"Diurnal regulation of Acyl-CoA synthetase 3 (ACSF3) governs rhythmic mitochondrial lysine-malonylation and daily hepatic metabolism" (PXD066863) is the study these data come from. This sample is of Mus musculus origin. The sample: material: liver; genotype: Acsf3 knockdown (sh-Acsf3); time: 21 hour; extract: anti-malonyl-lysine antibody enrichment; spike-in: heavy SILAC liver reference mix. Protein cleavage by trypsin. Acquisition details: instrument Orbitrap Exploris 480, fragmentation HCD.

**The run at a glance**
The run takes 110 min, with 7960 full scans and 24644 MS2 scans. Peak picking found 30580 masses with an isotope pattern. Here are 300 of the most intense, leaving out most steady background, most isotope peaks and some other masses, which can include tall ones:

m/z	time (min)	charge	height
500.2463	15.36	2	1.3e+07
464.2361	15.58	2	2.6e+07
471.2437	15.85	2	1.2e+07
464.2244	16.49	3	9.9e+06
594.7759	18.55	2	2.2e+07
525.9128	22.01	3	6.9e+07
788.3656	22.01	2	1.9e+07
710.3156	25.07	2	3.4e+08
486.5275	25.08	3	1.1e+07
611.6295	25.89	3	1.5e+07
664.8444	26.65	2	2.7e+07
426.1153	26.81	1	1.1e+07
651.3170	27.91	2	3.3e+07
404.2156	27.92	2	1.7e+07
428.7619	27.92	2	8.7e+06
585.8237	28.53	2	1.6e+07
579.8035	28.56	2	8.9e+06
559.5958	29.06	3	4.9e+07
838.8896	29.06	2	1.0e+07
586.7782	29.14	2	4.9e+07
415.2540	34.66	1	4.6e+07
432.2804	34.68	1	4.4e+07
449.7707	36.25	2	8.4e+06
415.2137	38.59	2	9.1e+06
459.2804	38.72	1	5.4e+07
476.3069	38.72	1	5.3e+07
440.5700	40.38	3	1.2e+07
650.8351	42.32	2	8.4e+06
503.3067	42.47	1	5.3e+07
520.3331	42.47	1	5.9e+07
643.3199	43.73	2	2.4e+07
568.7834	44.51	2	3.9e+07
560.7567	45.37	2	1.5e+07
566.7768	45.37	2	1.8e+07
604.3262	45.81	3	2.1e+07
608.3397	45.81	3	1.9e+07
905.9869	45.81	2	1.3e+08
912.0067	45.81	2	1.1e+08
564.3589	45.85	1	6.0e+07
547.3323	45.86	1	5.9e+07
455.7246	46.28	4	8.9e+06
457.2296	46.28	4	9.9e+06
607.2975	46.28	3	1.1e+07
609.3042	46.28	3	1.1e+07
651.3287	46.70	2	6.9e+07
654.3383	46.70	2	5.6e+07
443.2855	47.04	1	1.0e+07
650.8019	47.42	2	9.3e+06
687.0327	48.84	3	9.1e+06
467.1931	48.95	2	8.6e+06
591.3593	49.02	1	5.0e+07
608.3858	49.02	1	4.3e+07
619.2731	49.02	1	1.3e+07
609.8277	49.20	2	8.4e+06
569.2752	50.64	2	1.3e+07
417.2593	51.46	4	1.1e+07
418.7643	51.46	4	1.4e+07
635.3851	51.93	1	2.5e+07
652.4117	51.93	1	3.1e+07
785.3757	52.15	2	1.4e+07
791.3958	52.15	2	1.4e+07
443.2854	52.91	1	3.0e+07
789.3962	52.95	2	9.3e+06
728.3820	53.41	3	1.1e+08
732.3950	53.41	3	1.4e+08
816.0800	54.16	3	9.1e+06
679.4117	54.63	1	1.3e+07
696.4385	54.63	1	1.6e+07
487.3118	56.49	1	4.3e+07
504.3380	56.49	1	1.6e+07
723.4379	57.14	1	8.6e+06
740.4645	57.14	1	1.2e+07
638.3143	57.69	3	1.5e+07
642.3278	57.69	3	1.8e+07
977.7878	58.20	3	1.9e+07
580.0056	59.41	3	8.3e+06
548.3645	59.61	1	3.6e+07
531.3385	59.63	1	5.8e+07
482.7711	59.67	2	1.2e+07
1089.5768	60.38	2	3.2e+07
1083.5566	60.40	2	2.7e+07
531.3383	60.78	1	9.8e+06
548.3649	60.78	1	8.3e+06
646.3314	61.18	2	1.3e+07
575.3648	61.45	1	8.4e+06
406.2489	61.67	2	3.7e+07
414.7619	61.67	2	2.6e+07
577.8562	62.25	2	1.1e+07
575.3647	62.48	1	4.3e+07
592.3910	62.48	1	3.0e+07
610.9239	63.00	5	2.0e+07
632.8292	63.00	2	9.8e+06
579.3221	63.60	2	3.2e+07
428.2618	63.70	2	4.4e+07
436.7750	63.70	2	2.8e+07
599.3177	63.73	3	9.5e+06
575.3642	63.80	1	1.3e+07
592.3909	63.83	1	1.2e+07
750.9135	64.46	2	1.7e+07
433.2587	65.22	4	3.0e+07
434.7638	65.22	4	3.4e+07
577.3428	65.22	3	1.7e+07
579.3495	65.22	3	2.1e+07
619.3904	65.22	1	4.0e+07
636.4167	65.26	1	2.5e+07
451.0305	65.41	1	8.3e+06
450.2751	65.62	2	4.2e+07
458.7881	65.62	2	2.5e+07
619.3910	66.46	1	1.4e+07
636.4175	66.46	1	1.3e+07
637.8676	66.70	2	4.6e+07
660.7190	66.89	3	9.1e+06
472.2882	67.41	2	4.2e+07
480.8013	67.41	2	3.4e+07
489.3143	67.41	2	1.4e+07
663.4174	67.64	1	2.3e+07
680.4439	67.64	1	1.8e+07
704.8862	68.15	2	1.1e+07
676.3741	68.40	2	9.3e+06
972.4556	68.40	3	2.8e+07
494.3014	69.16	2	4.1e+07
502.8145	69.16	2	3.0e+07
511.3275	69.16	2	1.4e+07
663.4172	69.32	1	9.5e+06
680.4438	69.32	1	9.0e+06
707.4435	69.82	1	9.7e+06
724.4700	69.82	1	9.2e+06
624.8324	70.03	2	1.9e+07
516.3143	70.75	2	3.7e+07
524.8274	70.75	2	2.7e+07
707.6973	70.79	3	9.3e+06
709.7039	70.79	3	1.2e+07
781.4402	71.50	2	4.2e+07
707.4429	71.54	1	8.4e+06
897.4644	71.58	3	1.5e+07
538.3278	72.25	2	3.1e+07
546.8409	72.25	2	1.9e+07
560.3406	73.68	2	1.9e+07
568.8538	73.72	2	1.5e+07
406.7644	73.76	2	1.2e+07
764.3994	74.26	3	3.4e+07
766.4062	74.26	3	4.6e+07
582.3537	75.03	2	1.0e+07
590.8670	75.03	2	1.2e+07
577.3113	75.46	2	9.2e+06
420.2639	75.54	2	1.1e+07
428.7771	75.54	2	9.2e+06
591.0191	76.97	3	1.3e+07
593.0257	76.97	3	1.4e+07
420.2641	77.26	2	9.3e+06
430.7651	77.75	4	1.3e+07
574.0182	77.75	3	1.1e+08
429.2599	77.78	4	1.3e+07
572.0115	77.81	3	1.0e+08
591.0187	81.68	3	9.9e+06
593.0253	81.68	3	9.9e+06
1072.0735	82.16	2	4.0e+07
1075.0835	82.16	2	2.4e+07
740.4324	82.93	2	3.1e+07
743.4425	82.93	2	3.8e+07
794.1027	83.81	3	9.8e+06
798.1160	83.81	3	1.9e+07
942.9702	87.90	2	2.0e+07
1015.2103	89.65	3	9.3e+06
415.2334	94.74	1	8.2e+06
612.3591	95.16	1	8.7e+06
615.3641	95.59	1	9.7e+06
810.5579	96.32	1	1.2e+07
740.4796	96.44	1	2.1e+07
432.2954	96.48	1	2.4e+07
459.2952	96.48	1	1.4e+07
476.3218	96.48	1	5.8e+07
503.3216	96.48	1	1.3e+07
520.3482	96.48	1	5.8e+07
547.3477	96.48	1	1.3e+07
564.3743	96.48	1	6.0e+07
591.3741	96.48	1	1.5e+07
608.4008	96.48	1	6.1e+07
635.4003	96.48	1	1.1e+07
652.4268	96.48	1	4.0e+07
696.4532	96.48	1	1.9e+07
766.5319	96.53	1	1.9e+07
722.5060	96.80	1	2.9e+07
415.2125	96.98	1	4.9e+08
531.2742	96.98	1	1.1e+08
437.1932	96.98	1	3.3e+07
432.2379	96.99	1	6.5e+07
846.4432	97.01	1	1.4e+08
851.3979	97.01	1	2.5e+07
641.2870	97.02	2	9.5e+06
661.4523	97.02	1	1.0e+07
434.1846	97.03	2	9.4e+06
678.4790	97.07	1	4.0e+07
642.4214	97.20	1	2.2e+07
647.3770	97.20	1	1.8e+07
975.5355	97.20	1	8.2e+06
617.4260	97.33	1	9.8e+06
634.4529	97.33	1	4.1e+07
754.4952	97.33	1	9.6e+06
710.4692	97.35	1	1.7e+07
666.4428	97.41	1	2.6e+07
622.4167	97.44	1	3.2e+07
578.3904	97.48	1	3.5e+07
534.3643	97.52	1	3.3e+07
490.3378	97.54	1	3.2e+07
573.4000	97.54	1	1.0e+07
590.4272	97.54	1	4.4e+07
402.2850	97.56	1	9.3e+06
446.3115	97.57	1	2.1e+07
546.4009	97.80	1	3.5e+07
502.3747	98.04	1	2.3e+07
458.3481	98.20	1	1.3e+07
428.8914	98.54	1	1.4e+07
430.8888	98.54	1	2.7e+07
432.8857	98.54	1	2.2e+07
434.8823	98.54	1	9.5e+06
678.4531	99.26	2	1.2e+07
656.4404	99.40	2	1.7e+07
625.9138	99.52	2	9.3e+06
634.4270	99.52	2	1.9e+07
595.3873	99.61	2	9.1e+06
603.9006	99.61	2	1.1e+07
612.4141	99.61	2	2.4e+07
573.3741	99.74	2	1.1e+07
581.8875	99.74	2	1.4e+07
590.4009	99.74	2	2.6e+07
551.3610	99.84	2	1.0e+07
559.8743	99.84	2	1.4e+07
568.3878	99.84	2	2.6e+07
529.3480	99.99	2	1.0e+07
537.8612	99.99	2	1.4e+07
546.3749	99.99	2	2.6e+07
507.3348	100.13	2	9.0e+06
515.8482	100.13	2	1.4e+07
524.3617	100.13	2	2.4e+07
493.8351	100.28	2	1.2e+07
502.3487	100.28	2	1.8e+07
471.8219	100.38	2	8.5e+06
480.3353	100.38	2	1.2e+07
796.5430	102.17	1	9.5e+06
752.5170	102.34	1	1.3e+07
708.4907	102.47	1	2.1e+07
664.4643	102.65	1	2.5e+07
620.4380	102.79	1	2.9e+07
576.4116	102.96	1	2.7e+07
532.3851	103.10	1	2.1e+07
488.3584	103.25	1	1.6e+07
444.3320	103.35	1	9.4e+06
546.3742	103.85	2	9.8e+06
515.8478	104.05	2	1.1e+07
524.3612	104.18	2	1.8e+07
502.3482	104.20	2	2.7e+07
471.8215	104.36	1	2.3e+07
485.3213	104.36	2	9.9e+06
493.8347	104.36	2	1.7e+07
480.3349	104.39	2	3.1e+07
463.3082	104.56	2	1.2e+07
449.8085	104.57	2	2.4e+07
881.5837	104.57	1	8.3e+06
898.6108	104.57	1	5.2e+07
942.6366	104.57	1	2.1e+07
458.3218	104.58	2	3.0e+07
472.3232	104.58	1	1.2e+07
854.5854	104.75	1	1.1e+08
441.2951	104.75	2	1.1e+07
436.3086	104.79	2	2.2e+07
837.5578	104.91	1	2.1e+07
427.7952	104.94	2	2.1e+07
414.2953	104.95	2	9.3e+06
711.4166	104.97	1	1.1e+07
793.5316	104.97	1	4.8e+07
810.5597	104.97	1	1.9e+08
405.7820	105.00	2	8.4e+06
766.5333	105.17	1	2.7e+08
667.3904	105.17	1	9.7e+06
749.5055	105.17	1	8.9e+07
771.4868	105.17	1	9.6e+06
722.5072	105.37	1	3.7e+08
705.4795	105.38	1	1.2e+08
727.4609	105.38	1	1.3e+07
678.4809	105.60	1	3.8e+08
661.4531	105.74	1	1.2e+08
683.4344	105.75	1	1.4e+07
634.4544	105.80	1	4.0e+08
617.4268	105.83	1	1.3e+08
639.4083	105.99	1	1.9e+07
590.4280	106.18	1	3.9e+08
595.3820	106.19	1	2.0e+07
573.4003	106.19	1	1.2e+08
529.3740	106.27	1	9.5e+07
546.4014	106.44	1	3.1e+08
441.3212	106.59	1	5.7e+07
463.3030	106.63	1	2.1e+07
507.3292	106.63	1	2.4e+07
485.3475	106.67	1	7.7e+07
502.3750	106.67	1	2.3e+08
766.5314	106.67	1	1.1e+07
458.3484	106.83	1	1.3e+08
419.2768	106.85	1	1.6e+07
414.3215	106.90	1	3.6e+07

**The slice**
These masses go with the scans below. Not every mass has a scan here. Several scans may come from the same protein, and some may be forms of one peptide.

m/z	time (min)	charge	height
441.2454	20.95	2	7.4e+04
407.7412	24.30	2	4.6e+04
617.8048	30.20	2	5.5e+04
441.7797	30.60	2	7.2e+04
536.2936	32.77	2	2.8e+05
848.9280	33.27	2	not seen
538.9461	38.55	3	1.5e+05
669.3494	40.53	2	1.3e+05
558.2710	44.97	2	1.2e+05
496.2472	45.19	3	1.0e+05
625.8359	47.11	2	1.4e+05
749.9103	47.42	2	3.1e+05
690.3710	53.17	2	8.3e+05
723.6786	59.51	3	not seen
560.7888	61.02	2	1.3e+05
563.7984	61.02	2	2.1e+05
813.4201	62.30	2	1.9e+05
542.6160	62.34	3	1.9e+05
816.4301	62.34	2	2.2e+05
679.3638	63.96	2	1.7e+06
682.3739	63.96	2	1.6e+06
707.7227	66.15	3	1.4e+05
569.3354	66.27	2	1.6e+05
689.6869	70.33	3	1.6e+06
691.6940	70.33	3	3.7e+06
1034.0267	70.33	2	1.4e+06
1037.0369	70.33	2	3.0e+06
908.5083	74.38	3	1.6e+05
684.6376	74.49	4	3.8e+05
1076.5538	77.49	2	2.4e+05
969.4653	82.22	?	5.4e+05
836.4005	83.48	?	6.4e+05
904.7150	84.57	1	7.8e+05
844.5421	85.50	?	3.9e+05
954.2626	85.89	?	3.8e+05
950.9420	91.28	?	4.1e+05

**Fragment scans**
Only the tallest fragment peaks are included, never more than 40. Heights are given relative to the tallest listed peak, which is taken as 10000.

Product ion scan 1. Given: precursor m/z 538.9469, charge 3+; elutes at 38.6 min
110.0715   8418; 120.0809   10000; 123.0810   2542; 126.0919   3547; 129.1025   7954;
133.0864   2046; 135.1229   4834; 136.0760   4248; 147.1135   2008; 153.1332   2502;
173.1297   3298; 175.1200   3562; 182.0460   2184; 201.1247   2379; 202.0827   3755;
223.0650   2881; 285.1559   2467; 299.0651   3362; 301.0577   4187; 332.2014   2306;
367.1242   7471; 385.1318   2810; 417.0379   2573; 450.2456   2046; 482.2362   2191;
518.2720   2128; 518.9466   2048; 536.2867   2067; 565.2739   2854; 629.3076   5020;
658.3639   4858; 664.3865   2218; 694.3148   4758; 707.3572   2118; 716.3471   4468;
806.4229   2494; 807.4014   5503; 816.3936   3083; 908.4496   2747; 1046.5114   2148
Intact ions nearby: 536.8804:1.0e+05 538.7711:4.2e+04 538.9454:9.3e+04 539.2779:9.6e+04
Fragment assignments: immonium H 110.0715 | immonium F 120.0809 | y1 175.1200 | y3 450.2456 | y4 565.2739 | y5 694.3148 | y6 807.4014 | y7 908.4496
Rank 1: KNK[Malonyl]IHTLEDFQR - 80%; or K[Malonyl]NKIHTLEDFQR - 20%
Positional isomers that this scan does not fully resolve.

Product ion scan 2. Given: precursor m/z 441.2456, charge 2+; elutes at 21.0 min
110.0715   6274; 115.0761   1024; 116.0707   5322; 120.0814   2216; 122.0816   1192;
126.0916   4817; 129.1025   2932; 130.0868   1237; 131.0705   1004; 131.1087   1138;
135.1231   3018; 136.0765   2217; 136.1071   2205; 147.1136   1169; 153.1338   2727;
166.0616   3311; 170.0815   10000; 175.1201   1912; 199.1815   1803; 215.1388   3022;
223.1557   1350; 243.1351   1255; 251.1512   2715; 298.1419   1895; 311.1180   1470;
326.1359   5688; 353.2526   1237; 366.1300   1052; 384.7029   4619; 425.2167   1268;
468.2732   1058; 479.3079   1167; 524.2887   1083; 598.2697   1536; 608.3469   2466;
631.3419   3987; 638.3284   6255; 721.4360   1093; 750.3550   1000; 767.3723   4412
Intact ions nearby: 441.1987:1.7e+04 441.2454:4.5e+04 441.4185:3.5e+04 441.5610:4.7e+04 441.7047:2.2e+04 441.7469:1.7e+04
Fragment assignments: immonium H 110.0715 | y1-H2O 135.1231 | immonium Y 136.0765 | y1-NH3 136.1071 | y1 153.1338 | a2 223.1557 | b2 251.1512 | y3 353.2526 | internal-YDS 366.1300 | y6++ 384.7029 | y4 468.2732 | b5-H2O 598.2697 | y5 631.3419
Rank 1: IHYDSIK[Label:13C(6)] - 99%

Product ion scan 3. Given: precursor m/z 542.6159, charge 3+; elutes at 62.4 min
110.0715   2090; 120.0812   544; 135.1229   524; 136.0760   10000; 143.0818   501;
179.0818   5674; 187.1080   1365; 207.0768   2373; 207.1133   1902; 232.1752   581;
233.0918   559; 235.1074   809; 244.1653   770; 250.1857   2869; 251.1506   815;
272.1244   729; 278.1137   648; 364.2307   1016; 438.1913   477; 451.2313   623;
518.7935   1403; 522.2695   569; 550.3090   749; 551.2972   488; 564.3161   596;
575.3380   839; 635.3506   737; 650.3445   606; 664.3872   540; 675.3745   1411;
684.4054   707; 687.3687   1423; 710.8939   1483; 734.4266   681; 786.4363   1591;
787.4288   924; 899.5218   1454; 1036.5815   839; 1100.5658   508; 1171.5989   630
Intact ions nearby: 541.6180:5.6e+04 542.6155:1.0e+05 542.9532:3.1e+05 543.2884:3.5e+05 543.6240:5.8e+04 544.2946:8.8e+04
Fragment assignments: immonium H 110.0715 | immonium F 120.0812 | immonium Y 136.0760 | a2 187.1080
Rank 1: DVLVSGYHYFNALK - 60%

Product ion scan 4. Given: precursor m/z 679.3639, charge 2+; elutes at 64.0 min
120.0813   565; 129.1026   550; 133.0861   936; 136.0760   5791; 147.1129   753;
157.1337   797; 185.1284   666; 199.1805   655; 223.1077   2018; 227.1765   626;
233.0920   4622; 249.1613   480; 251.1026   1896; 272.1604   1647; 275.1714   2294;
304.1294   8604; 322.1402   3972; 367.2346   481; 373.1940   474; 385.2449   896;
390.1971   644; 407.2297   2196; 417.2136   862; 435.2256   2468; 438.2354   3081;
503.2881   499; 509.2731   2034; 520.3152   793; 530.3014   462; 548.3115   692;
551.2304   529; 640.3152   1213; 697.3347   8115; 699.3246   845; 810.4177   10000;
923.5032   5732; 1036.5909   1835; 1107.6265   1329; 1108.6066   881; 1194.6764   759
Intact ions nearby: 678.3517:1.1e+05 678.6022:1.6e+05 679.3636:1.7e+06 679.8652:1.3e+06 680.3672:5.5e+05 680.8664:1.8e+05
Fragment assignments: y1-H2O 129.1026 | immonium Y 136.0760 | y1 147.1129 | internal-AL-CO 157.1337 | internal-AL 185.1284 | internal-LI-CO 199.1805 | a2 223.1077 | internal-LI 227.1765 | b2-H2O 233.0920 | b2 251.1026 | internal-SAL 272.1604 | y3 275.1714 | b3-H2O 304.1294 | b3 322.1402 | internal-IGMA 373.1940 | internal-SALI 385.2449 | a4 407.2297 | b4-H2O 417.2136 | b4 435.2256 | y4 438.2354 | y5 509.2731 | a5 520.3152 | b5-H2O 530.3014 | b5 548.3115 | y6 640.3152 | y7 697.3347 | y8 810.4177 | y9 923.5032 | y10 1036.5909 | y11 1107.6265
Rank 1: YSALIIGMAYGAK - 99%

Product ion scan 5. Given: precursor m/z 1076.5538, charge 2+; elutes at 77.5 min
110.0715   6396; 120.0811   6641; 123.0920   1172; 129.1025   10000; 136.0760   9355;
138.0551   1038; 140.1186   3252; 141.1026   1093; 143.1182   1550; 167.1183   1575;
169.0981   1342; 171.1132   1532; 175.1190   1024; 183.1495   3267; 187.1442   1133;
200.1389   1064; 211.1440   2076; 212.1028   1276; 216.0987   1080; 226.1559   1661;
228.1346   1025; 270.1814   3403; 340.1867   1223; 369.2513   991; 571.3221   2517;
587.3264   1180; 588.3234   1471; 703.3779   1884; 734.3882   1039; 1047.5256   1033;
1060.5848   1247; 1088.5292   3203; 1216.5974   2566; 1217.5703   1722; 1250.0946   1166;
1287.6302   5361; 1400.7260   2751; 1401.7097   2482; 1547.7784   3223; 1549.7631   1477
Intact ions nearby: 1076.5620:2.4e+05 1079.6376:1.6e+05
Fragment assignments: immonium H 110.0715 | immonium F 120.0811 | immonium Y 136.0760 | a2 143.1182 | b2 171.1132 | y1 175.1190 | b6-H2O 587.3264 | y4 588.3234 | b7-H2O 734.3882 | y8 1088.5292 | y9 1216.5974 | y10 1287.6302 | y11 1400.7260 | y12 1547.7784
Rank 1: GLTYGIFIAQGEQWYHLR - 90%

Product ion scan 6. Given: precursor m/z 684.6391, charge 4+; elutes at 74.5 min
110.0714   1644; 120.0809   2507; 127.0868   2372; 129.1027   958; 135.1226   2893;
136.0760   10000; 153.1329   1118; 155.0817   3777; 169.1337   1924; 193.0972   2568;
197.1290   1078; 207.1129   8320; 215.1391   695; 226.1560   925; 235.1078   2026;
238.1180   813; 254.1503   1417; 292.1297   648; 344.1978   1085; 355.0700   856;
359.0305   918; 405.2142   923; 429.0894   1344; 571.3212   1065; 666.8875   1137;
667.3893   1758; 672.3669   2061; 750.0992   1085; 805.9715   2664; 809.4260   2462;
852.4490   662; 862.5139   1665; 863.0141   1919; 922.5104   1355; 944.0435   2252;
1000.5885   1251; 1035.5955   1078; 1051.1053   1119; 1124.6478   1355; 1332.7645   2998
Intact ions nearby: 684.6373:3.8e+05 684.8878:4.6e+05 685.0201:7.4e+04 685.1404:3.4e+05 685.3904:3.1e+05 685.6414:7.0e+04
Fragment assignments: immonium H 110.0714 | immonium F 120.0809 | internal-GP-CO 127.0868 | y1-H2O 135.1226 | immonium Y 136.0760 | y1 153.1329 | internal-GP 155.0817 | internal-PV-CO 169.1337 | internal-PV 197.1290 | a2 207.1129 | internal-TL 215.1391 | b2 235.1078 | internal-GPV 254.1503 | b3 292.1297 | internal-PVF 344.1978 | y7++ 405.2142 | y12++ 666.8875 | y18+++ 667.3893 | y6 672.3669 | y20+++ 750.0992 | y15++ 805.9715 | y7 809.4260 | y16++ 862.5139 | y16++ isotope 863.0141 | y8 922.5104 | y17++ 944.0435 | y18++ 1000.5885 | y9 1035.5955 | y19++ 1051.1053 | y20++ 1124.6478 | y12 1332.7645
Rank 1: AYGPVFTLYLGSK[Label:13C(6)]PTVILHGYEAVK[Label:13C(6)] - 99%

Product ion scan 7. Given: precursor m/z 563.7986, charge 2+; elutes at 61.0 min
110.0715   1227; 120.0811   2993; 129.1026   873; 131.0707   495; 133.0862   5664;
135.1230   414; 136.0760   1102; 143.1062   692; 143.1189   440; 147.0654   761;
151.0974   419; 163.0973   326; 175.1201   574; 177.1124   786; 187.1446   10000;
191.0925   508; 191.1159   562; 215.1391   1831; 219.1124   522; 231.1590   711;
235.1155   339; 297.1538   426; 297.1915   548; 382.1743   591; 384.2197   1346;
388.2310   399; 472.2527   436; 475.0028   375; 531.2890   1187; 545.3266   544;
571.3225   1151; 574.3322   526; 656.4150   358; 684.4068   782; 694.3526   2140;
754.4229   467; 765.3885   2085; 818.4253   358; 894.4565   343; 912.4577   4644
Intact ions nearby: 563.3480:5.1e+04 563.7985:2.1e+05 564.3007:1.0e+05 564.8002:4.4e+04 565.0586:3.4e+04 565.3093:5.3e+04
Fragment assignments: immonium F 120.0811 | y1-H2O 135.1230 | immonium Y 136.0760 | a2 187.1446 | b2 215.1391 | internal-FA 219.1124 | internal-FAY 382.1743 | y4 384.2197 | y5 531.2890 | y6 694.3526 | y7 765.3885 | y8-H2O 894.4565 | y8 912.4577
Rank 1: TIFAYFSGSK[Label:13C(6)] - 99%

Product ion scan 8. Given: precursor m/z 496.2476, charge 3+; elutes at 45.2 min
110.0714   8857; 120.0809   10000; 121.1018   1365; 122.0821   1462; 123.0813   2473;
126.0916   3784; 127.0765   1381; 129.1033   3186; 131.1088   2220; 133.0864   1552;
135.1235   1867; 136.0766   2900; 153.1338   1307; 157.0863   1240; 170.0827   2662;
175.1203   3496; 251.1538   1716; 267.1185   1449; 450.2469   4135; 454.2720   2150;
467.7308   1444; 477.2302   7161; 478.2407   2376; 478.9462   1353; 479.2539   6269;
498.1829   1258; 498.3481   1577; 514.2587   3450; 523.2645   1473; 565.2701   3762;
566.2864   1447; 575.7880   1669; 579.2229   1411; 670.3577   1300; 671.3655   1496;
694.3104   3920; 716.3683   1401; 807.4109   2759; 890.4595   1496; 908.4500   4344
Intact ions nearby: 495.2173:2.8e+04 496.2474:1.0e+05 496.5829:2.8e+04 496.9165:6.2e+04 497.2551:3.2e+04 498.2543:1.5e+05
Fragment assignments: immonium H 110.0714 | immonium F 120.0809 | y1 175.1203 | y3 450.2469 | y8-H2O++ 514.2587 | y8++ 523.2645 | y4 565.2701 | y5 694.3104 | y6 807.4109 | y7 908.4500
Rank 1: NK[Malonyl]IHTLEDFQR - 99%

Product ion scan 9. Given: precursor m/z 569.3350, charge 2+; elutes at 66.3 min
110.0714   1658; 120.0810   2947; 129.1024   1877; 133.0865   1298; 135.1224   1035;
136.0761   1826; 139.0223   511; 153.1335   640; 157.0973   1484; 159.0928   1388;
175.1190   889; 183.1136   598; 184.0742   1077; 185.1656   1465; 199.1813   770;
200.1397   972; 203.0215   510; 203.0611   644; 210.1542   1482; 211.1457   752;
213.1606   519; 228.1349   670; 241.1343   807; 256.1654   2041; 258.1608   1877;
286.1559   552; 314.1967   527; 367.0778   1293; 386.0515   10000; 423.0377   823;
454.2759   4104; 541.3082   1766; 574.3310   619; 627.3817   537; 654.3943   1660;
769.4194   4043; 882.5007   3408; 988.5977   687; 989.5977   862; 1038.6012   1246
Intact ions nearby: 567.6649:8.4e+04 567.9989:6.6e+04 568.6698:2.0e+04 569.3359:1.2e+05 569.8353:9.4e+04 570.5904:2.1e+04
Fragment assignments: immonium F 120.0810 | a2 129.1024 | y1-H2O 135.1224 | y1 153.1335 | b2 157.0973 | internal-VI-CO 185.1656 | y2 210.1542 | internal-VI 213.1606 | b3 256.1654 | y4 454.2759 | y5 541.3082 | y6 654.3943 | y7 769.4194 | y8 882.5007 | y10 1038.6012
Rank 1: VGVIDLSPFGK[Label:13C(6)] - 99%

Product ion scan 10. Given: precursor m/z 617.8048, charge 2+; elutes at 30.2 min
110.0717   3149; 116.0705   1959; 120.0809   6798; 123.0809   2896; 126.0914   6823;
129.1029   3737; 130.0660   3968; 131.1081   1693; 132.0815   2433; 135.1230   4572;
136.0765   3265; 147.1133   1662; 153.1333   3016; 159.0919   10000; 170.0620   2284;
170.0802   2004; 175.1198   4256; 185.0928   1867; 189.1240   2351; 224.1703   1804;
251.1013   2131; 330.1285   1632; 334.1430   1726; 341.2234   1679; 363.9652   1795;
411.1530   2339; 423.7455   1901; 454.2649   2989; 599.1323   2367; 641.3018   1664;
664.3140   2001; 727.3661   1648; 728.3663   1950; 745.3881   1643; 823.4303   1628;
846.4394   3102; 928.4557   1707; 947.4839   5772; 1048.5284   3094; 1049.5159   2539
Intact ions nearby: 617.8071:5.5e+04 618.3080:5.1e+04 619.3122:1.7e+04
Fragment assignments: y1-H2O 135.1230 | immonium Y 136.0765 | y1 153.1333 | immonium W 159.0919 | y2 224.1703 | y4 454.2649 | y6-H2O 727.3661 | y6-NH3 728.3663 | y6 745.3881 | y7 846.4394 | y8 947.4839 | y9 1048.5284
Rank 1: WTTTQYTEAK[Label:13C(6)] - 99%

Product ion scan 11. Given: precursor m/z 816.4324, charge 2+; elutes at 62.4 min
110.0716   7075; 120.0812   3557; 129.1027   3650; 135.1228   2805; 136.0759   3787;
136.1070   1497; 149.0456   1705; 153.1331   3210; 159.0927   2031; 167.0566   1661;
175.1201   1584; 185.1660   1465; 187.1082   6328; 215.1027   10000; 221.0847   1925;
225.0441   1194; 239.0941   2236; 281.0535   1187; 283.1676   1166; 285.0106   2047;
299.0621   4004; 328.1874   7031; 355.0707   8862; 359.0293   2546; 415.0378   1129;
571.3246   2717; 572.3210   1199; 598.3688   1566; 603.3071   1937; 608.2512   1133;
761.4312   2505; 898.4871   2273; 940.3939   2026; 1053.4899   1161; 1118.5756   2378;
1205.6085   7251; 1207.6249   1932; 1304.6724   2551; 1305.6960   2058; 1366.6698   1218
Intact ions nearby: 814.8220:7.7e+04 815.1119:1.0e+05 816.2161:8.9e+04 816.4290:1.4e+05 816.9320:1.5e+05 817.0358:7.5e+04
Fragment assignments: immonium H 110.0716 | immonium F 120.0812 | y1-H2O 135.1228 | immonium Y 136.0759 | y1-NH3 136.1070 | y1 153.1331 | a2 187.1082 | b2 215.1027 | b3 328.1874 | y5 598.3688 | y10++ 603.3071 | y6 761.4312 | y7 898.4871 | y9 1118.5756 | y10 1205.6085 | y11 1304.6724
Rank 1: DVLVSGYHYFNALK[Label:13C(6)] - 99%

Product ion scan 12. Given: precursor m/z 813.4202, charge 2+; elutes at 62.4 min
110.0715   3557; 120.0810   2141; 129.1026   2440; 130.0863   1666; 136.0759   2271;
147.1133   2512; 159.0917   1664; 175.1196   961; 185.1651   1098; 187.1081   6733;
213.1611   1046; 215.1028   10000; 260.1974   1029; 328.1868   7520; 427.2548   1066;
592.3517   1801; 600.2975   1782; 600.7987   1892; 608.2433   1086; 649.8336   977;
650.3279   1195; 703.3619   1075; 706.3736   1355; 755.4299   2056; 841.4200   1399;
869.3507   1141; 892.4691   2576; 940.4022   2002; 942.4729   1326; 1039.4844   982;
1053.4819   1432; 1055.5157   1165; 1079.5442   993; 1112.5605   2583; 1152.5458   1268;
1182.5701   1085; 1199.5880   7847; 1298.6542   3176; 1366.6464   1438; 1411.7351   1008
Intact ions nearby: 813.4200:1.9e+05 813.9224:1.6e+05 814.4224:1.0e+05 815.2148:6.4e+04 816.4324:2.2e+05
Relative to scan 11, the neutral mass is about 6.02 Da lighter. Shared peaks include that scan's b2 and b3. Moved by the same mass: that scan's y1 to 147.1133, y5 to 592.3517, y7 to 892.4691, y9 to 1112.5605, y10 to 1199.5880.
Fragment assignments: immonium H 110.0715 | immonium F 120.0810 | y1-H2O 129.1026 | y1-NH3 130.0863 | immonium Y 136.0759 | y1 147.1133 | internal-VL-CO 185.1651 | a2 187.1081 | internal-VL 213.1611 | b2 215.1028 | y2 260.1974 | b3 328.1868 | b4 427.2548 | y5 592.3517 | y10++ 600.2975 | y10++ isotope 600.7987 | y11++ 649.8336 | y12++ 706.3736 | y7 892.4691 | y9 1112.5605 | y10-NH3 1182.5701 | y10 1199.5880 | y11 1298.6542 | b12 1366.6464 | y12 1411.7351
Rank 1: DVLVSGYHYFNALK - 99%

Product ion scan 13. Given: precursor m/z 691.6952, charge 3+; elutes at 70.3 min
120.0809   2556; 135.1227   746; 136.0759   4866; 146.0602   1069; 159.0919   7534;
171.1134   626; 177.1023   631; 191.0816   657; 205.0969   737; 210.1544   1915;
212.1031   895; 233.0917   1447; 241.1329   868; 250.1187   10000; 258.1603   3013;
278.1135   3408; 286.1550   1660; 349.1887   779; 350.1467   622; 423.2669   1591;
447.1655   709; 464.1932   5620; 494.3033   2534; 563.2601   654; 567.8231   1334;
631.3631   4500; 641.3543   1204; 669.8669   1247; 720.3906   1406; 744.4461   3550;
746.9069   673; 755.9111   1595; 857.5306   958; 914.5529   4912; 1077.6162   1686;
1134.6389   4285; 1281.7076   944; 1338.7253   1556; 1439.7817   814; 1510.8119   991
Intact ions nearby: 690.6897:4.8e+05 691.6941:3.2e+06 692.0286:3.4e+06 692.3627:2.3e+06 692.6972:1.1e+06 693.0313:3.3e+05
Fragment assignments: immonium F 120.0809 | y1-H2O 135.1227 | immonium Y 136.0759 | immonium W 159.0919 | internal-VA 171.1134 | internal-GF-CO 177.1023 | internal-GF 205.0969 | y2 210.1544 | a2 250.1187 | internal-WV-CO 258.1603 | b2 278.1135 | internal-WV 286.1550 | y5 423.2669 | b3-NH3 447.1655 | b3 464.1932 | y6 494.3033 | b4 563.2601 | y12++ 567.8231 | y7 631.3631 | y13++ 641.3543 | y14++ 669.8669 | y15++ 720.3906 | y8 744.4461 | y16-H2O++ 746.9069 | y16++ 755.9111 | y9 857.5306 | y10 914.5529 | y11 1077.6162 | y12 1134.6389 | y13 1281.7076 | y14 1338.7253 | y15 1439.7817 | y16 1510.8119
Rank 1: NYWVATGFGYGIIHAGGVGK[Label:13C(6)] - 99%

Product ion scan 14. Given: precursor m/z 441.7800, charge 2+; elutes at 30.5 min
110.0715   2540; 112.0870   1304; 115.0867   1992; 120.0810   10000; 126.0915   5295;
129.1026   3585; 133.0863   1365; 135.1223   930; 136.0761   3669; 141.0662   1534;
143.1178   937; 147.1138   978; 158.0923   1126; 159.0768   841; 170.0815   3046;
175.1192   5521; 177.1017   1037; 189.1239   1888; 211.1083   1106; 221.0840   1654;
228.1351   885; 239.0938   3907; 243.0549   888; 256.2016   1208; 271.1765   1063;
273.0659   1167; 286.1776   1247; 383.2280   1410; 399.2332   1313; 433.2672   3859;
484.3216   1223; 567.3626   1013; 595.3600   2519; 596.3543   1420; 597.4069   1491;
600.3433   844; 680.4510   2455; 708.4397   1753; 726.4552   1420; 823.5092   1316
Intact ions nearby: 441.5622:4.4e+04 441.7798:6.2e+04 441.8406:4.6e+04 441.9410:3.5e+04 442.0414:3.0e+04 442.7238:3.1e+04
Fragment assignments: immonium R-NH3 112.0870 | y1-NH3 158.0923 | y1 175.1192 | y2-NH3 271.1765 | b3 399.2332 | parent-NH3++ 433.2672 | y4 484.3216 | a5 567.3626 | b5 595.3600 | y5 597.4069 | b6 708.4397 | y6 726.4552
Rank 1: RELPVLR - 99%

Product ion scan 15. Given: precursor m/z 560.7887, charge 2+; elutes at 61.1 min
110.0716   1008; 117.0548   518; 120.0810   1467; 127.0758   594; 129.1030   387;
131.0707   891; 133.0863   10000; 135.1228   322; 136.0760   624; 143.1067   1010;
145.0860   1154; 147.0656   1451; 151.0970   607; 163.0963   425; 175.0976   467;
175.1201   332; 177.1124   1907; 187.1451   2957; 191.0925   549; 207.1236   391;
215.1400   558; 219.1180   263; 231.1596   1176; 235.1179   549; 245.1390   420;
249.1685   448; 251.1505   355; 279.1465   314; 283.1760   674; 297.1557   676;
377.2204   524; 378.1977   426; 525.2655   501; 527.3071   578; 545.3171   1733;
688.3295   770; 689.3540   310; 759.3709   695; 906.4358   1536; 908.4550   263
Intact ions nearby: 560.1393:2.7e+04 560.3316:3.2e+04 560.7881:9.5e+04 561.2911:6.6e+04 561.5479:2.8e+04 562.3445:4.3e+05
Relative to scan 7, the neutral mass is about 6.02 Da lighter. Shared peaks include that scan's b2. Moved by the same mass: scan 7's y4 to 378.1977, y5 to 525.2655, y6 to 688.3295, y7 to 759.3709, y8 to 906.4358.
Fragment assignments: immonium F 120.0810 | y1-H2O 129.1030 | immonium Y 136.0760 | a2 187.1451 | b2 215.1400 | y4 378.1977 | y5 525.2655 | y6 688.3295 | y7 759.3709 | y8 906.4358
Rank 1: TIFAYFSGSK - 99%

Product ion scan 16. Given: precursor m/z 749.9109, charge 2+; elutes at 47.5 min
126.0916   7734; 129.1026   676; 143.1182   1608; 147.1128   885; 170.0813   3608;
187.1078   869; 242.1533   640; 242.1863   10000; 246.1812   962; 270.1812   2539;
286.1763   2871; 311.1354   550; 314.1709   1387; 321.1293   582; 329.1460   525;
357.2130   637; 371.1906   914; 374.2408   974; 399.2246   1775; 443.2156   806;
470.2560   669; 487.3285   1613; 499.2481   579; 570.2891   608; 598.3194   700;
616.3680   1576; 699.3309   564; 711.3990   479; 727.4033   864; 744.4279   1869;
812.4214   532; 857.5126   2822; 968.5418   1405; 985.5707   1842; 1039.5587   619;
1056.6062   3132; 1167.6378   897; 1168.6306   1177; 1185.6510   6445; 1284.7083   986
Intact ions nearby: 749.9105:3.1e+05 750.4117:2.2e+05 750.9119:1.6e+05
Fragment assignments: y1-H2O 129.1026 | y1 147.1128 | a1 187.1078 | y2 246.1812 | a2 286.1763 | internal-EAQ-H2O 311.1354 | b2 314.1709 | internal-EAQ 329.1460 | y3-NH3 357.2130 | internal-LQE 371.1906 | y3 374.2408 | b3 443.2156 | y4 487.3285 | y5 616.3680 | y6-NH3 727.4033 | y6 744.4279 | y7 857.5126 | y8-NH3 968.5418 | y8 985.5707 | y9 1056.6062 | y10-H2O 1167.6378 | y10-NH3 1168.6306 | y10 1185.6510 | y11 1284.7083
Rank 1: K[Malonyl]VEAQLQELQVK - 99%

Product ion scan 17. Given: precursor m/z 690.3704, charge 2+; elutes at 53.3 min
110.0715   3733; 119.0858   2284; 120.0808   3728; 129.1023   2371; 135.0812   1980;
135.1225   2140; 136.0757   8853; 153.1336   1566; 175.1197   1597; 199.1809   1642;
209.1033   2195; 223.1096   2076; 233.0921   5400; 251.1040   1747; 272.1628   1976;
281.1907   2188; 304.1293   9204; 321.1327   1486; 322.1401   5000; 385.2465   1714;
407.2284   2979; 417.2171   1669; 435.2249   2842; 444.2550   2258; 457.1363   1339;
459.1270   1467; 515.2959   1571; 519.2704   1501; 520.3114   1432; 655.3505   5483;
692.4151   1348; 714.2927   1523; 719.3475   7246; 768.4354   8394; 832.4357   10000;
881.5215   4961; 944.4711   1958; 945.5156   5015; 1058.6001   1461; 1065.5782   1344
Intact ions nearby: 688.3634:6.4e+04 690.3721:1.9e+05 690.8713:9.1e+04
Against scan 4, the neutral mass is about 22.01 Da heavier. The peaks in common include that scan's b2, b3 and b4. Shifted by that mass: that scan's y7 to 719.3475, y8 to 832.4357, y9 to 945.5156, y10 to 1058.6001.
Fragment assignments: y1-H2O 135.1225 | immonium Y 136.0757 | y1 153.1336 | a2 223.1096 | b2-H2O 233.0921 | b2 251.1040 | internal-SAL 272.1628 | y3 281.1907 | b3-H2O 304.1293 | b3 322.1401 | internal-SALI 385.2465 | a4 407.2284 | b4-H2O 417.2171 | b4 435.2249 | y4 444.2550 | y5 515.2959 | y7-CH4SO 655.3505 | y7 719.3475 | y8-CH4SO 768.4354 | y8 832.4357 | y9-CH4SO 881.5215 | y9 945.5156 | y10 1058.6001
Rank 1: YSALIIGM[Oxidation]AYGAK[Label:13C(6)] - 99%

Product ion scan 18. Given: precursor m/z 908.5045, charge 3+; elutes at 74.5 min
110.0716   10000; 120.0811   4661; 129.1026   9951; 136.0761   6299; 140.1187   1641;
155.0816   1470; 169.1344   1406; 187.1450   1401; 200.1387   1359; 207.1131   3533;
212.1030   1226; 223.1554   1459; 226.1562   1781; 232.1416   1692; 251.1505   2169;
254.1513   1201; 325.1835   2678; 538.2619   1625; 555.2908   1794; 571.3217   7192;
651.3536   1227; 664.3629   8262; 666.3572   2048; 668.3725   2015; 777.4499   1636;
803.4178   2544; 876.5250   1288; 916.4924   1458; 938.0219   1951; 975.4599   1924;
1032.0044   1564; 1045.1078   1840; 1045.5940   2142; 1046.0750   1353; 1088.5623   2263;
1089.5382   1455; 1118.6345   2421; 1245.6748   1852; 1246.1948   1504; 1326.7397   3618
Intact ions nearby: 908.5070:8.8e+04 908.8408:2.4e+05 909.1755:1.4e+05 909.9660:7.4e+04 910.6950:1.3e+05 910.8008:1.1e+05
Compared with scan 6, the neutral mass is about 12.04 Da lighter. Moved by the same mass, divided by the ion's charge: that scan's y17++ to 938.0219, y19++ to 1045.1078, y20++ to 1118.6345.
Fragment assignments: immonium H 110.0716 | immonium F 120.0811 | y1-H2O 129.1026 | immonium Y 136.0761 | a2 207.1131 | internal-GPV 254.1513 | y6 666.3572 | y7 803.4178 | y8 916.4924 | y17++ 938.0219 | y19++ 1045.1078 | y20++ 1118.6345 | y12 1326.7397
Rank 1: AYGPVFTLYLGSKPTVILHGYEAVK - 90%

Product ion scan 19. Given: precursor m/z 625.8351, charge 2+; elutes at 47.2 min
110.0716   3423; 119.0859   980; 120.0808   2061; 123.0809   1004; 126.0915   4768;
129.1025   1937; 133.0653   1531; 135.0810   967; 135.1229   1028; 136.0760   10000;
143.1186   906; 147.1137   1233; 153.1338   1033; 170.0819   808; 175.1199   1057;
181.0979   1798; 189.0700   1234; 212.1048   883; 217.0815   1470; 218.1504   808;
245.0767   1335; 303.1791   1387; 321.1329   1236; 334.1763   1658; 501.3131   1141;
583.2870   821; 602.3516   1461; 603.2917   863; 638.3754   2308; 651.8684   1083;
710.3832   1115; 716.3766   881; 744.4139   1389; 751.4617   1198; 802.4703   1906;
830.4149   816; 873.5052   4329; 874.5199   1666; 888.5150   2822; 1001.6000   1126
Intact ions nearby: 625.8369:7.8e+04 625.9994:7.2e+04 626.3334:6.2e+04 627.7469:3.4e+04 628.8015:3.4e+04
Fragment assignments: y1-H2O 129.1025 | immonium Y 136.0760 | y1 147.1137 | y2 218.1504 | y6 602.3516 | y8 802.4703 | y9 873.5052
Rank 1: YK[Malonyl]ASIAALEAK - 99%
Another precursor seems to contribute: MGAQSVYHLHIHVLGGR/3 at m/z 625.66, with y1 175.1199 | b2 189.0700 | y5 501.3131 | y6 638.3754 | y7 751.4617 | y8 888.5150 | y9 1001.6000

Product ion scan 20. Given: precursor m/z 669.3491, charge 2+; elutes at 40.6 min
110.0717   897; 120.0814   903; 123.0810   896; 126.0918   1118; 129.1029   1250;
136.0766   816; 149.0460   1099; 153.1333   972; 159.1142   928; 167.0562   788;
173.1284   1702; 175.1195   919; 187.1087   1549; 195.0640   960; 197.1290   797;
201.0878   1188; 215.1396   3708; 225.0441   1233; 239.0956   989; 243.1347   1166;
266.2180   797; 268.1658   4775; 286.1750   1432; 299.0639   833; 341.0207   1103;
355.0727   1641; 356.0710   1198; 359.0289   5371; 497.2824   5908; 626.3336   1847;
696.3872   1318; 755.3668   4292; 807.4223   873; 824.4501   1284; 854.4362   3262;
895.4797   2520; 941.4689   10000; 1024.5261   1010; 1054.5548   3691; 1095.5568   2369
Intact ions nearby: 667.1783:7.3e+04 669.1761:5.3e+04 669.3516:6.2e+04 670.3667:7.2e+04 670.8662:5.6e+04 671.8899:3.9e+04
Fragment assignments: y1 153.1333 | a2 215.1396 | b2 243.1347 | y2 266.2180 | a3 286.1750 | y6 696.3872 | y7-NH3 807.4223 | y7 824.4501 | y8 895.4797 | y9 1024.5261 | y10 1095.5568
Rank 1: ELAEAQDDSILK[Label:13C(6)] - 99%

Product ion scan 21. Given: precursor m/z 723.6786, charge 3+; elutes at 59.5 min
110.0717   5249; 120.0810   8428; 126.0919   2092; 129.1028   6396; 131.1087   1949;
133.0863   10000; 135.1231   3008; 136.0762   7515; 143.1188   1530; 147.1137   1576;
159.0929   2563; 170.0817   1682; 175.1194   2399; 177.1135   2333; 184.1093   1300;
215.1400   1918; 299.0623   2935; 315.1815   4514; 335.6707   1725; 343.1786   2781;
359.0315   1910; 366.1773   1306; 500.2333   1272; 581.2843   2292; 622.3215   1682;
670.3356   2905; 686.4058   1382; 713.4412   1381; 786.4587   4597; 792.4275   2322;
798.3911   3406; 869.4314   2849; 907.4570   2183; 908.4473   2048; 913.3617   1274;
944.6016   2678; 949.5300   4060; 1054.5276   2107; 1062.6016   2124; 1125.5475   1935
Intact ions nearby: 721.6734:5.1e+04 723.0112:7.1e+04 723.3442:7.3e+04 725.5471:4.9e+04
Fragment assignments: immonium H 110.0717 | immonium F 120.0810 | y1-H2O 129.1028 | y1 147.1137 | b6++ 335.6707 | b4 500.2333 | b5-H2O 581.2843 | y5 622.3215 | b6 670.3356 | b7 798.3911 | b8 869.4314
Rank 1: NHFTVAQAEAFDK[Malonyl]AFQEK as its M+2 isotope - 40%

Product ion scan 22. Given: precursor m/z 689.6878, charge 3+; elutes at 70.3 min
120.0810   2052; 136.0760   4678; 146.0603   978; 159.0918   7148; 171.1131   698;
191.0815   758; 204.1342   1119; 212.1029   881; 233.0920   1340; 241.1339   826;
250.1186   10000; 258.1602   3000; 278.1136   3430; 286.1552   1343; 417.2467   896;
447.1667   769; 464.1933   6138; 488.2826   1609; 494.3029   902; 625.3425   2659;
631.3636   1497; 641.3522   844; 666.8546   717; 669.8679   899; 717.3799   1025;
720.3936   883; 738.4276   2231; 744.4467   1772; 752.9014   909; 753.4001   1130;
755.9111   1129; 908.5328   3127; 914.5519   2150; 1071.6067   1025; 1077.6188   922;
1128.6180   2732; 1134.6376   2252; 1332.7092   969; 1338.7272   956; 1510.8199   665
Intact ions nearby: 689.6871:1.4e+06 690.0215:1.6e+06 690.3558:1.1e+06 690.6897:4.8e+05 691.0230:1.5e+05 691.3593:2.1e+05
Compared with scan 13, the neutral mass is about 6.02 Da lighter. Recurring here: scan 13's b2 and b3. Shifted by that mass: that scan's y2 to 204.1342, y5 to 417.2467, y6 to 488.2826, y7 to 625.3425, y8 to 738.4276.
Fragment assignments: immonium F 120.0810 | immonium Y 136.0760 | immonium W 159.0918 | internal-VA 171.1131 | y2 204.1342 | a2 250.1186 | internal-WV-CO 258.1602 | b2 278.1136 | internal-WV 286.1552 | y5 417.2467 | b3-NH3 447.1667 | b3 464.1933 | y6 488.2826 | y7 625.3425 | y14++ 666.8546 | y15++ 717.3799 | y8 738.4276 | y16++ 752.9014 | y16++ isotope 753.4001 | y10 908.5328 | y12 1128.6180 | y14 1332.7092
Rank 1: NYWVATGFGYGIIHAGGVGK - 99%

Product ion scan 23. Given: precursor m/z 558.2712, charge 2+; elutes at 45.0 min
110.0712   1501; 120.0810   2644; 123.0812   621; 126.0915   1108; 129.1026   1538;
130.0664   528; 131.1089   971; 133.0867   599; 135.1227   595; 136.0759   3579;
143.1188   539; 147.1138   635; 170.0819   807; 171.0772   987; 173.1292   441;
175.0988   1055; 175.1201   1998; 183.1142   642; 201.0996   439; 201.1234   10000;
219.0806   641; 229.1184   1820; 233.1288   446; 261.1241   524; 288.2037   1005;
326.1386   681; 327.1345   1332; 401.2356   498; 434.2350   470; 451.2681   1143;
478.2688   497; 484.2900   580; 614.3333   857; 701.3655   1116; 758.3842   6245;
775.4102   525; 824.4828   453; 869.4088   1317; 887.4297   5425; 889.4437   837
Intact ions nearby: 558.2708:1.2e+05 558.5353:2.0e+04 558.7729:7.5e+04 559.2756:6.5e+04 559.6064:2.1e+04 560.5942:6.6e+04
Fragment assignments: immonium Y 136.0759 | y1 175.1201 | a2 201.1234 | b2 229.1184 | y2 288.2037 | internal-YY 327.1345 | y3 451.2681 | y4 614.3333 | y5 701.3655 | y6 758.3842 | y7-H2O 869.4088 | y7 887.4297
Rank 1: DLEGSYYLR - 99%

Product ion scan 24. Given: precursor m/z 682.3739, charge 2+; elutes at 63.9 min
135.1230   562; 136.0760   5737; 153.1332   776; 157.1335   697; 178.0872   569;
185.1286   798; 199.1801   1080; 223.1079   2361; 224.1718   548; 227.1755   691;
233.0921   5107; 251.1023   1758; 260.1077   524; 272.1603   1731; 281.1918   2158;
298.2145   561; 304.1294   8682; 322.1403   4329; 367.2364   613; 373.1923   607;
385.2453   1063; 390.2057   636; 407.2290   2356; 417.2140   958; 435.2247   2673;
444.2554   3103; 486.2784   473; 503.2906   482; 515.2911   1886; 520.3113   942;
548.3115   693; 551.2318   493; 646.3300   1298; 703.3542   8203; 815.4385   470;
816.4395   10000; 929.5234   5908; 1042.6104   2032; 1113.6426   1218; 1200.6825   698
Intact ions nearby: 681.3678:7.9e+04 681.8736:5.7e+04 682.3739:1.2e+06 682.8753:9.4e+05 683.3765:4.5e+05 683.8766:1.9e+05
Compared with scan 4, the neutral mass is about 6.02 Da heavier. Shared peaks include scan 4's b2, b3, b4 and b5. Moved by the same mass: that scan's y1 to 153.1332, y3 to 281.1918, y4 to 444.2554, y5 to 515.2911, y6 to 646.3300.
Fragment assignments: y1-H2O 135.1230 | immonium Y 136.0760 | y1 153.1332 | internal-AL-CO 157.1335 | internal-AL 185.1286 | internal-LI-CO 199.1801 | a2 223.1079 | y2 224.1718 | internal-LI 227.1755 | b2-H2O 233.0921 | b2 251.1023 | internal-GMA 260.1077 | internal-SAL 272.1603 | y3 281.1918 | internal-ALI 298.2145 | b3-H2O 304.1294 | b3 322.1403 | internal-IGMA 373.1923 | internal-SALI 385.2453 | a4 407.2290 | b4-H2O 417.2140 | b4 435.2247 | y4 444.2554 | y5 515.2911 | a5 520.3113 | b5 548.3115 | y6 646.3300 | y7 703.3542 | y8 816.4395 | y9 929.5234 | y10 1042.6104 | y11 1113.6426 | y12 1200.6825
Rank 1: YSALIIGMAYGAK[Label:13C(6)] - 99%

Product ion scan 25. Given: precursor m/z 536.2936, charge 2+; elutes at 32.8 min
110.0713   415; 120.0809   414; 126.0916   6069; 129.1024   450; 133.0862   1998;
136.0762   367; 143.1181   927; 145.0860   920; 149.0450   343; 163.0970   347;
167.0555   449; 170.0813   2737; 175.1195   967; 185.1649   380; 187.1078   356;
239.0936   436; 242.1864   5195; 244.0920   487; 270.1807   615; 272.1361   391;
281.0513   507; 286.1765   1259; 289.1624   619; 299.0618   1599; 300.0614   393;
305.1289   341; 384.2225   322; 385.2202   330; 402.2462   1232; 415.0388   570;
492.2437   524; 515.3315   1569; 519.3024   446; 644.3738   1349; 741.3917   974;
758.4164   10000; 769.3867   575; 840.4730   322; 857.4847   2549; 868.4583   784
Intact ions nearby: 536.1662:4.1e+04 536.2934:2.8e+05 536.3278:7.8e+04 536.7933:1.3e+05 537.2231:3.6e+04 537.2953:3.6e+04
Fragment assignments: y1 175.1195 | a1 187.1078 | internal-NE 244.0920 | y2-NH3 272.1361 | a2 286.1765 | y2 289.1624 | y3-NH3 385.2202 | y3 402.2462 | y4 515.3315 | y5 644.3738 | y6-NH3 741.3917 | y6 758.4164 | y7 857.4847
Rank 1: K[Malonyl]VNEILNR - 99%

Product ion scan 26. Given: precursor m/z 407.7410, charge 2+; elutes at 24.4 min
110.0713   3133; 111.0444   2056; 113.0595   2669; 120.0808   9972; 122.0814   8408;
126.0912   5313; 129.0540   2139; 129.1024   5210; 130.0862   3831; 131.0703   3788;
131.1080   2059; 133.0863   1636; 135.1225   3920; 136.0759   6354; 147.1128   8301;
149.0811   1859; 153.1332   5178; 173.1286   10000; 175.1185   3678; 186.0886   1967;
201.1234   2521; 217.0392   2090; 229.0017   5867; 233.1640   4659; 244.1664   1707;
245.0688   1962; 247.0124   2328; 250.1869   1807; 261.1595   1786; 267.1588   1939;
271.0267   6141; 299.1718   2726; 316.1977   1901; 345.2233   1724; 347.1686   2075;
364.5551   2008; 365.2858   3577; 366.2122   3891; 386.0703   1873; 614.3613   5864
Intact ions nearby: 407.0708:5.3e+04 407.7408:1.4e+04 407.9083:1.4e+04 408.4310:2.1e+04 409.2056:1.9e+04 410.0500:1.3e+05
Fragment assignments: y1-H2O 135.1225 | immonium Y 136.0759 | y1 153.1332 | a2 173.1286 | b2 201.1234 | y2-NH3 299.1718 | y2 316.1977 | y5 614.3613
Rank 1: TVGQLYK[Label:13C(6)] - 95%

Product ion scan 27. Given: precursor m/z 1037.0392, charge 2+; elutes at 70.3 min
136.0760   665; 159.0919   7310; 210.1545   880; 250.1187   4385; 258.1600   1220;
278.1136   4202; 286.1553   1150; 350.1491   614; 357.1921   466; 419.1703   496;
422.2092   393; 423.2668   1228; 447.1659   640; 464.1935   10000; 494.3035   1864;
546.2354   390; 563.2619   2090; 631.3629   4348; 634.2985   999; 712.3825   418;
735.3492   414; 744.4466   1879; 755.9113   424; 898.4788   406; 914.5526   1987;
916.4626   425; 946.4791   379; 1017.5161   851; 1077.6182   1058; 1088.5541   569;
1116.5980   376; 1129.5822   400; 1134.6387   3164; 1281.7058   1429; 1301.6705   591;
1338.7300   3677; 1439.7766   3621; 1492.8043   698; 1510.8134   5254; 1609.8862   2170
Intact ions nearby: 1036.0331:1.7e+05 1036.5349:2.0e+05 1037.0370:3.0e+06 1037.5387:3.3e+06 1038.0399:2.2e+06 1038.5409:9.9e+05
Same neutral mass as scan 13, in a different charge state and at about the same time. Recurring here: that scan's y10, y11, y12, y13, y14, y15, y16 and y16++.
Fragment assignments: immonium Y 136.0760 | immonium W 159.0919 | y2 210.1545 | a2 250.1187 | internal-WV-CO 258.1600 | b2 278.1136 | internal-WV 286.1553 | internal-YW 350.1491 | internal-WVA 357.1921 | y5 423.2668 | b3-NH3 447.1659 | b3 464.1935 | y6 494.3035 | b4-NH3 546.2354 | b4 563.2619 | y7 631.3629 | b5 634.2985 | b6 735.3492 | y8 744.4466 | y16++ 755.9113 | y18++ 898.4788 | y10 914.5526 | y11 1077.6182 | y12 1134.6387 | y13 1281.7058 | y14 1338.7300 | y15 1439.7766 | y16-H2O 1492.8043 | y16 1510.8134 | y17 1609.8862
Rank 1: NYWVATGFGYGIIHAGGVGK[Label:13C(6)] - 99%

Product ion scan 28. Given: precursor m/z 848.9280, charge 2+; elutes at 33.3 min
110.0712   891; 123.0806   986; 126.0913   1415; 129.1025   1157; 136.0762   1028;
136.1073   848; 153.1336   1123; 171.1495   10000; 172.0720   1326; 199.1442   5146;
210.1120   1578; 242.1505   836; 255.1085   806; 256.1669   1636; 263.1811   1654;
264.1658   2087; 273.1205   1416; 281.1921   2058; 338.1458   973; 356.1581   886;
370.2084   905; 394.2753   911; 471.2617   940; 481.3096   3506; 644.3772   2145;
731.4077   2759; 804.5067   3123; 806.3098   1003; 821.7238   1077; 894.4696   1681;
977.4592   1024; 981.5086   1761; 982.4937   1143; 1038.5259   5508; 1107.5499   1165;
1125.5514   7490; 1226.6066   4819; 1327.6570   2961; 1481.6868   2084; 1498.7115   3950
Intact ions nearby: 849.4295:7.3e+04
Fragment assignments: immonium Y 136.0762 | y1-NH3 136.1073 | y1 153.1336 | a2 171.1495 | internal-GN 172.0720 | b2 199.1442 | internal-IQ 242.1505 | internal-GNT-H2O 255.1085 | b3 256.1669 | y2-H2O 263.1811 | y2-NH3 264.1658 | internal-GNT 273.1205 | y2 281.1921 | b4 370.2084 | y3 394.2753 | b5 471.2617 | y4 481.3096 | y5 644.3772 | y6 731.4077 | y7 894.4696 | y8 981.5086 | y9 1038.5259 | y10-H2O 1107.5499 | y10 1125.5514 | y11 1226.6066 | y12 1327.6570 | y14-NH3 1481.6868 | y14 1498.7115
Rank 1: VVGNTTSGSYSYSIQK[Label:13C(6)] - 99%

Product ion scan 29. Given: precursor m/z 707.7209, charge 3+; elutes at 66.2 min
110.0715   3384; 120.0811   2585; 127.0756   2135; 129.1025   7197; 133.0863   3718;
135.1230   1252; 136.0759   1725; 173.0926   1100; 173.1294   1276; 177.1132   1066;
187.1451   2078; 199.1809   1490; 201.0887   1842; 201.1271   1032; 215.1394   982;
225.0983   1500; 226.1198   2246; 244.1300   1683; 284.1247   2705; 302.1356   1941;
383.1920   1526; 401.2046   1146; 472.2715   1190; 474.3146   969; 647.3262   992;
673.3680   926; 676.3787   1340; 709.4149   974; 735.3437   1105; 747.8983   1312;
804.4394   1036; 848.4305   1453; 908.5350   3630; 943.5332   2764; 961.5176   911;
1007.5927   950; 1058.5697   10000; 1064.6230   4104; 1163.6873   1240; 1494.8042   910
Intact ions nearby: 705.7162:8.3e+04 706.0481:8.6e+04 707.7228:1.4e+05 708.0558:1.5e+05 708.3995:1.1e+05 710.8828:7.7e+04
Fragment assignments: immonium H 110.0715 | y1-H2O 135.1230 | immonium Y 136.0759 | a2 173.0926 | b2 201.0887 | internal-GVS-H2O 226.1198 | internal-GVS 244.1300 | b3-H2O 284.1247 | b3 302.1356 | b4-H2O 383.1920 | b4 401.2046 | y4 474.3146 | y15++ 747.8983 | y16++ 804.4394 | y8 908.5350 | y9 1007.5927 | y10 1064.6230 | y11 1163.6873
Rank 1: AETVIIGGGC[Carbamidomethyl]VGVSLAYHLAK[Label:13C(6)] - 99%

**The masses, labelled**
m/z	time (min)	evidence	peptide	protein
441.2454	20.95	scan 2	IHYDSIK[Label:13C(6)]	Dmgdh
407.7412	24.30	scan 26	TVGQLYK[Label:13C(6)]	Myh9 (or a close relative)
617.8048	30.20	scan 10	WTTTQYTEAK[Label:13C(6)]	Dmgdh
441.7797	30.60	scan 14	RELPVLR	Dmgdh
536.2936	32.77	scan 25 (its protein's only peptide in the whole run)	K[Malonyl]VNEILNR	Ccdc25 (rests on one peptide)
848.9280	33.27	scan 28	VVGNTTSGSYSYSIQK[Label:13C(6)]	Dmgdh
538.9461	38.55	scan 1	KNK[Malonyl]IHTLEDFQR (site uncertain)	Hsd17b10
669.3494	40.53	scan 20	ELAEAQDDSILK[Label:13C(6)]	Atp5me
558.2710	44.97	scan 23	DLEGSYYLR	Dmgdh
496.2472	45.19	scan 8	NK[Malonyl]IHTLEDFQR	Hsd17b10
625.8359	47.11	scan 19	YK[Malonyl]ASIAALEAK	Myh9
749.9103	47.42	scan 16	K[Malonyl]VEAQLQELQVK	Myh9
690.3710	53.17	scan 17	YSALIIGM[Oxidation]AYGAK[Label:13C(6)]	Atp5me
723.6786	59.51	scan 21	NHFTVAQAEAFDK[Malonyl]AFQEK as its M+2 isotope (only a guess)	Sult2a8, if the peptide is right
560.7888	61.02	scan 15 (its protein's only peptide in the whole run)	TIFAYFSGSK	Txndc17 (rests on one peptide)
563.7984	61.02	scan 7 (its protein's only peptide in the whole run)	TIFAYFSGSK[Label:13C(6)]	Txndc17 (rests on one peptide)
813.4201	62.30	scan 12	DVLVSGYHYFNALK	Sult2a8
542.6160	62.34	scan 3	DVLVSGYHYFNALK (uncertain)	Sult2a8, if the peptide is right
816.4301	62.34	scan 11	DVLVSGYHYFNALK[Label:13C(6)]	Sult2a8
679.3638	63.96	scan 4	YSALIIGMAYGAK	Atp5me
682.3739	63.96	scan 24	YSALIIGMAYGAK[Label:13C(6)]	Atp5me
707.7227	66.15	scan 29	AETVIIGGGC[Carbamidomethyl]VGVSLAYHLAK[Label:13C(6)]	Dmgdh
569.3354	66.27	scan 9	VGVIDLSPFGK[Label:13C(6)]	Dmgdh
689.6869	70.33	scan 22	NYWVATGFGYGIIHAGGVGK	Dmgdh
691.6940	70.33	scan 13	NYWVATGFGYGIIHAGGVGK[Label:13C(6)]	Dmgdh
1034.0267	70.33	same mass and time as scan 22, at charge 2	NYWVATGFGYGIIHAGGVGK	Dmgdh
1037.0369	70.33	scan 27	NYWVATGFGYGIIHAGGVGK[Label:13C(6)]	Dmgdh
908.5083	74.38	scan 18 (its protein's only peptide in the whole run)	AYGPVFTLYLGSKPTVILHGYEAVK	Cyp2c29 (rests on one peptide)
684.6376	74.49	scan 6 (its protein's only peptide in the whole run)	AYGPVFTLYLGSK[Label:13C(6)]PTVILHGYEAVK[Label:13C(6)]	Cyp2c29 (rests on one peptide)
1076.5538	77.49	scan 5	GLTYGIFIAQGEQWYHLR	Cyp27a1
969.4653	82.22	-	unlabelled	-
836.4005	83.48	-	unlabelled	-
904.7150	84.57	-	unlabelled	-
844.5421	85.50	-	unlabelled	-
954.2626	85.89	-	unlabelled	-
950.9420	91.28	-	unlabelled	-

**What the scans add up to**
- Scans 1 and 8: 2 peptides of 3-hydroxyacyl-CoA dehydrogenase type-2 (Hsd17b10, O08756). These scans cover residues 105-116 of its 261 residues.
- Scans 2, 9, 10, 13, 14, 22, 23, 27, 28 and 29: 8 peptides of Dimethylglycine dehydrogenase, mitochondrial (Dmgdh, Q9DBT9). These scans cover residues 43-63, 101-107, 279-294, 383-402, 428-437, 522-532 and 789-804 of its 869 residues.
- Scans 4, 17, 20 and 24: 2 peptides of ATP synthase F(0) complex subunit e, mitochondrial (Atp5me, Q06185). These scans cover residues 16-28 and 60-71 of its 71 residues.
- Scans 16, 19 and 26: 3 peptides of Myosin-9 (Myh9, Q8VDD5). These scans cover residues 645-651, 1249-1260 and 1805-1815 of its 1960 residues. 1 of the peptides could also come from a close relative.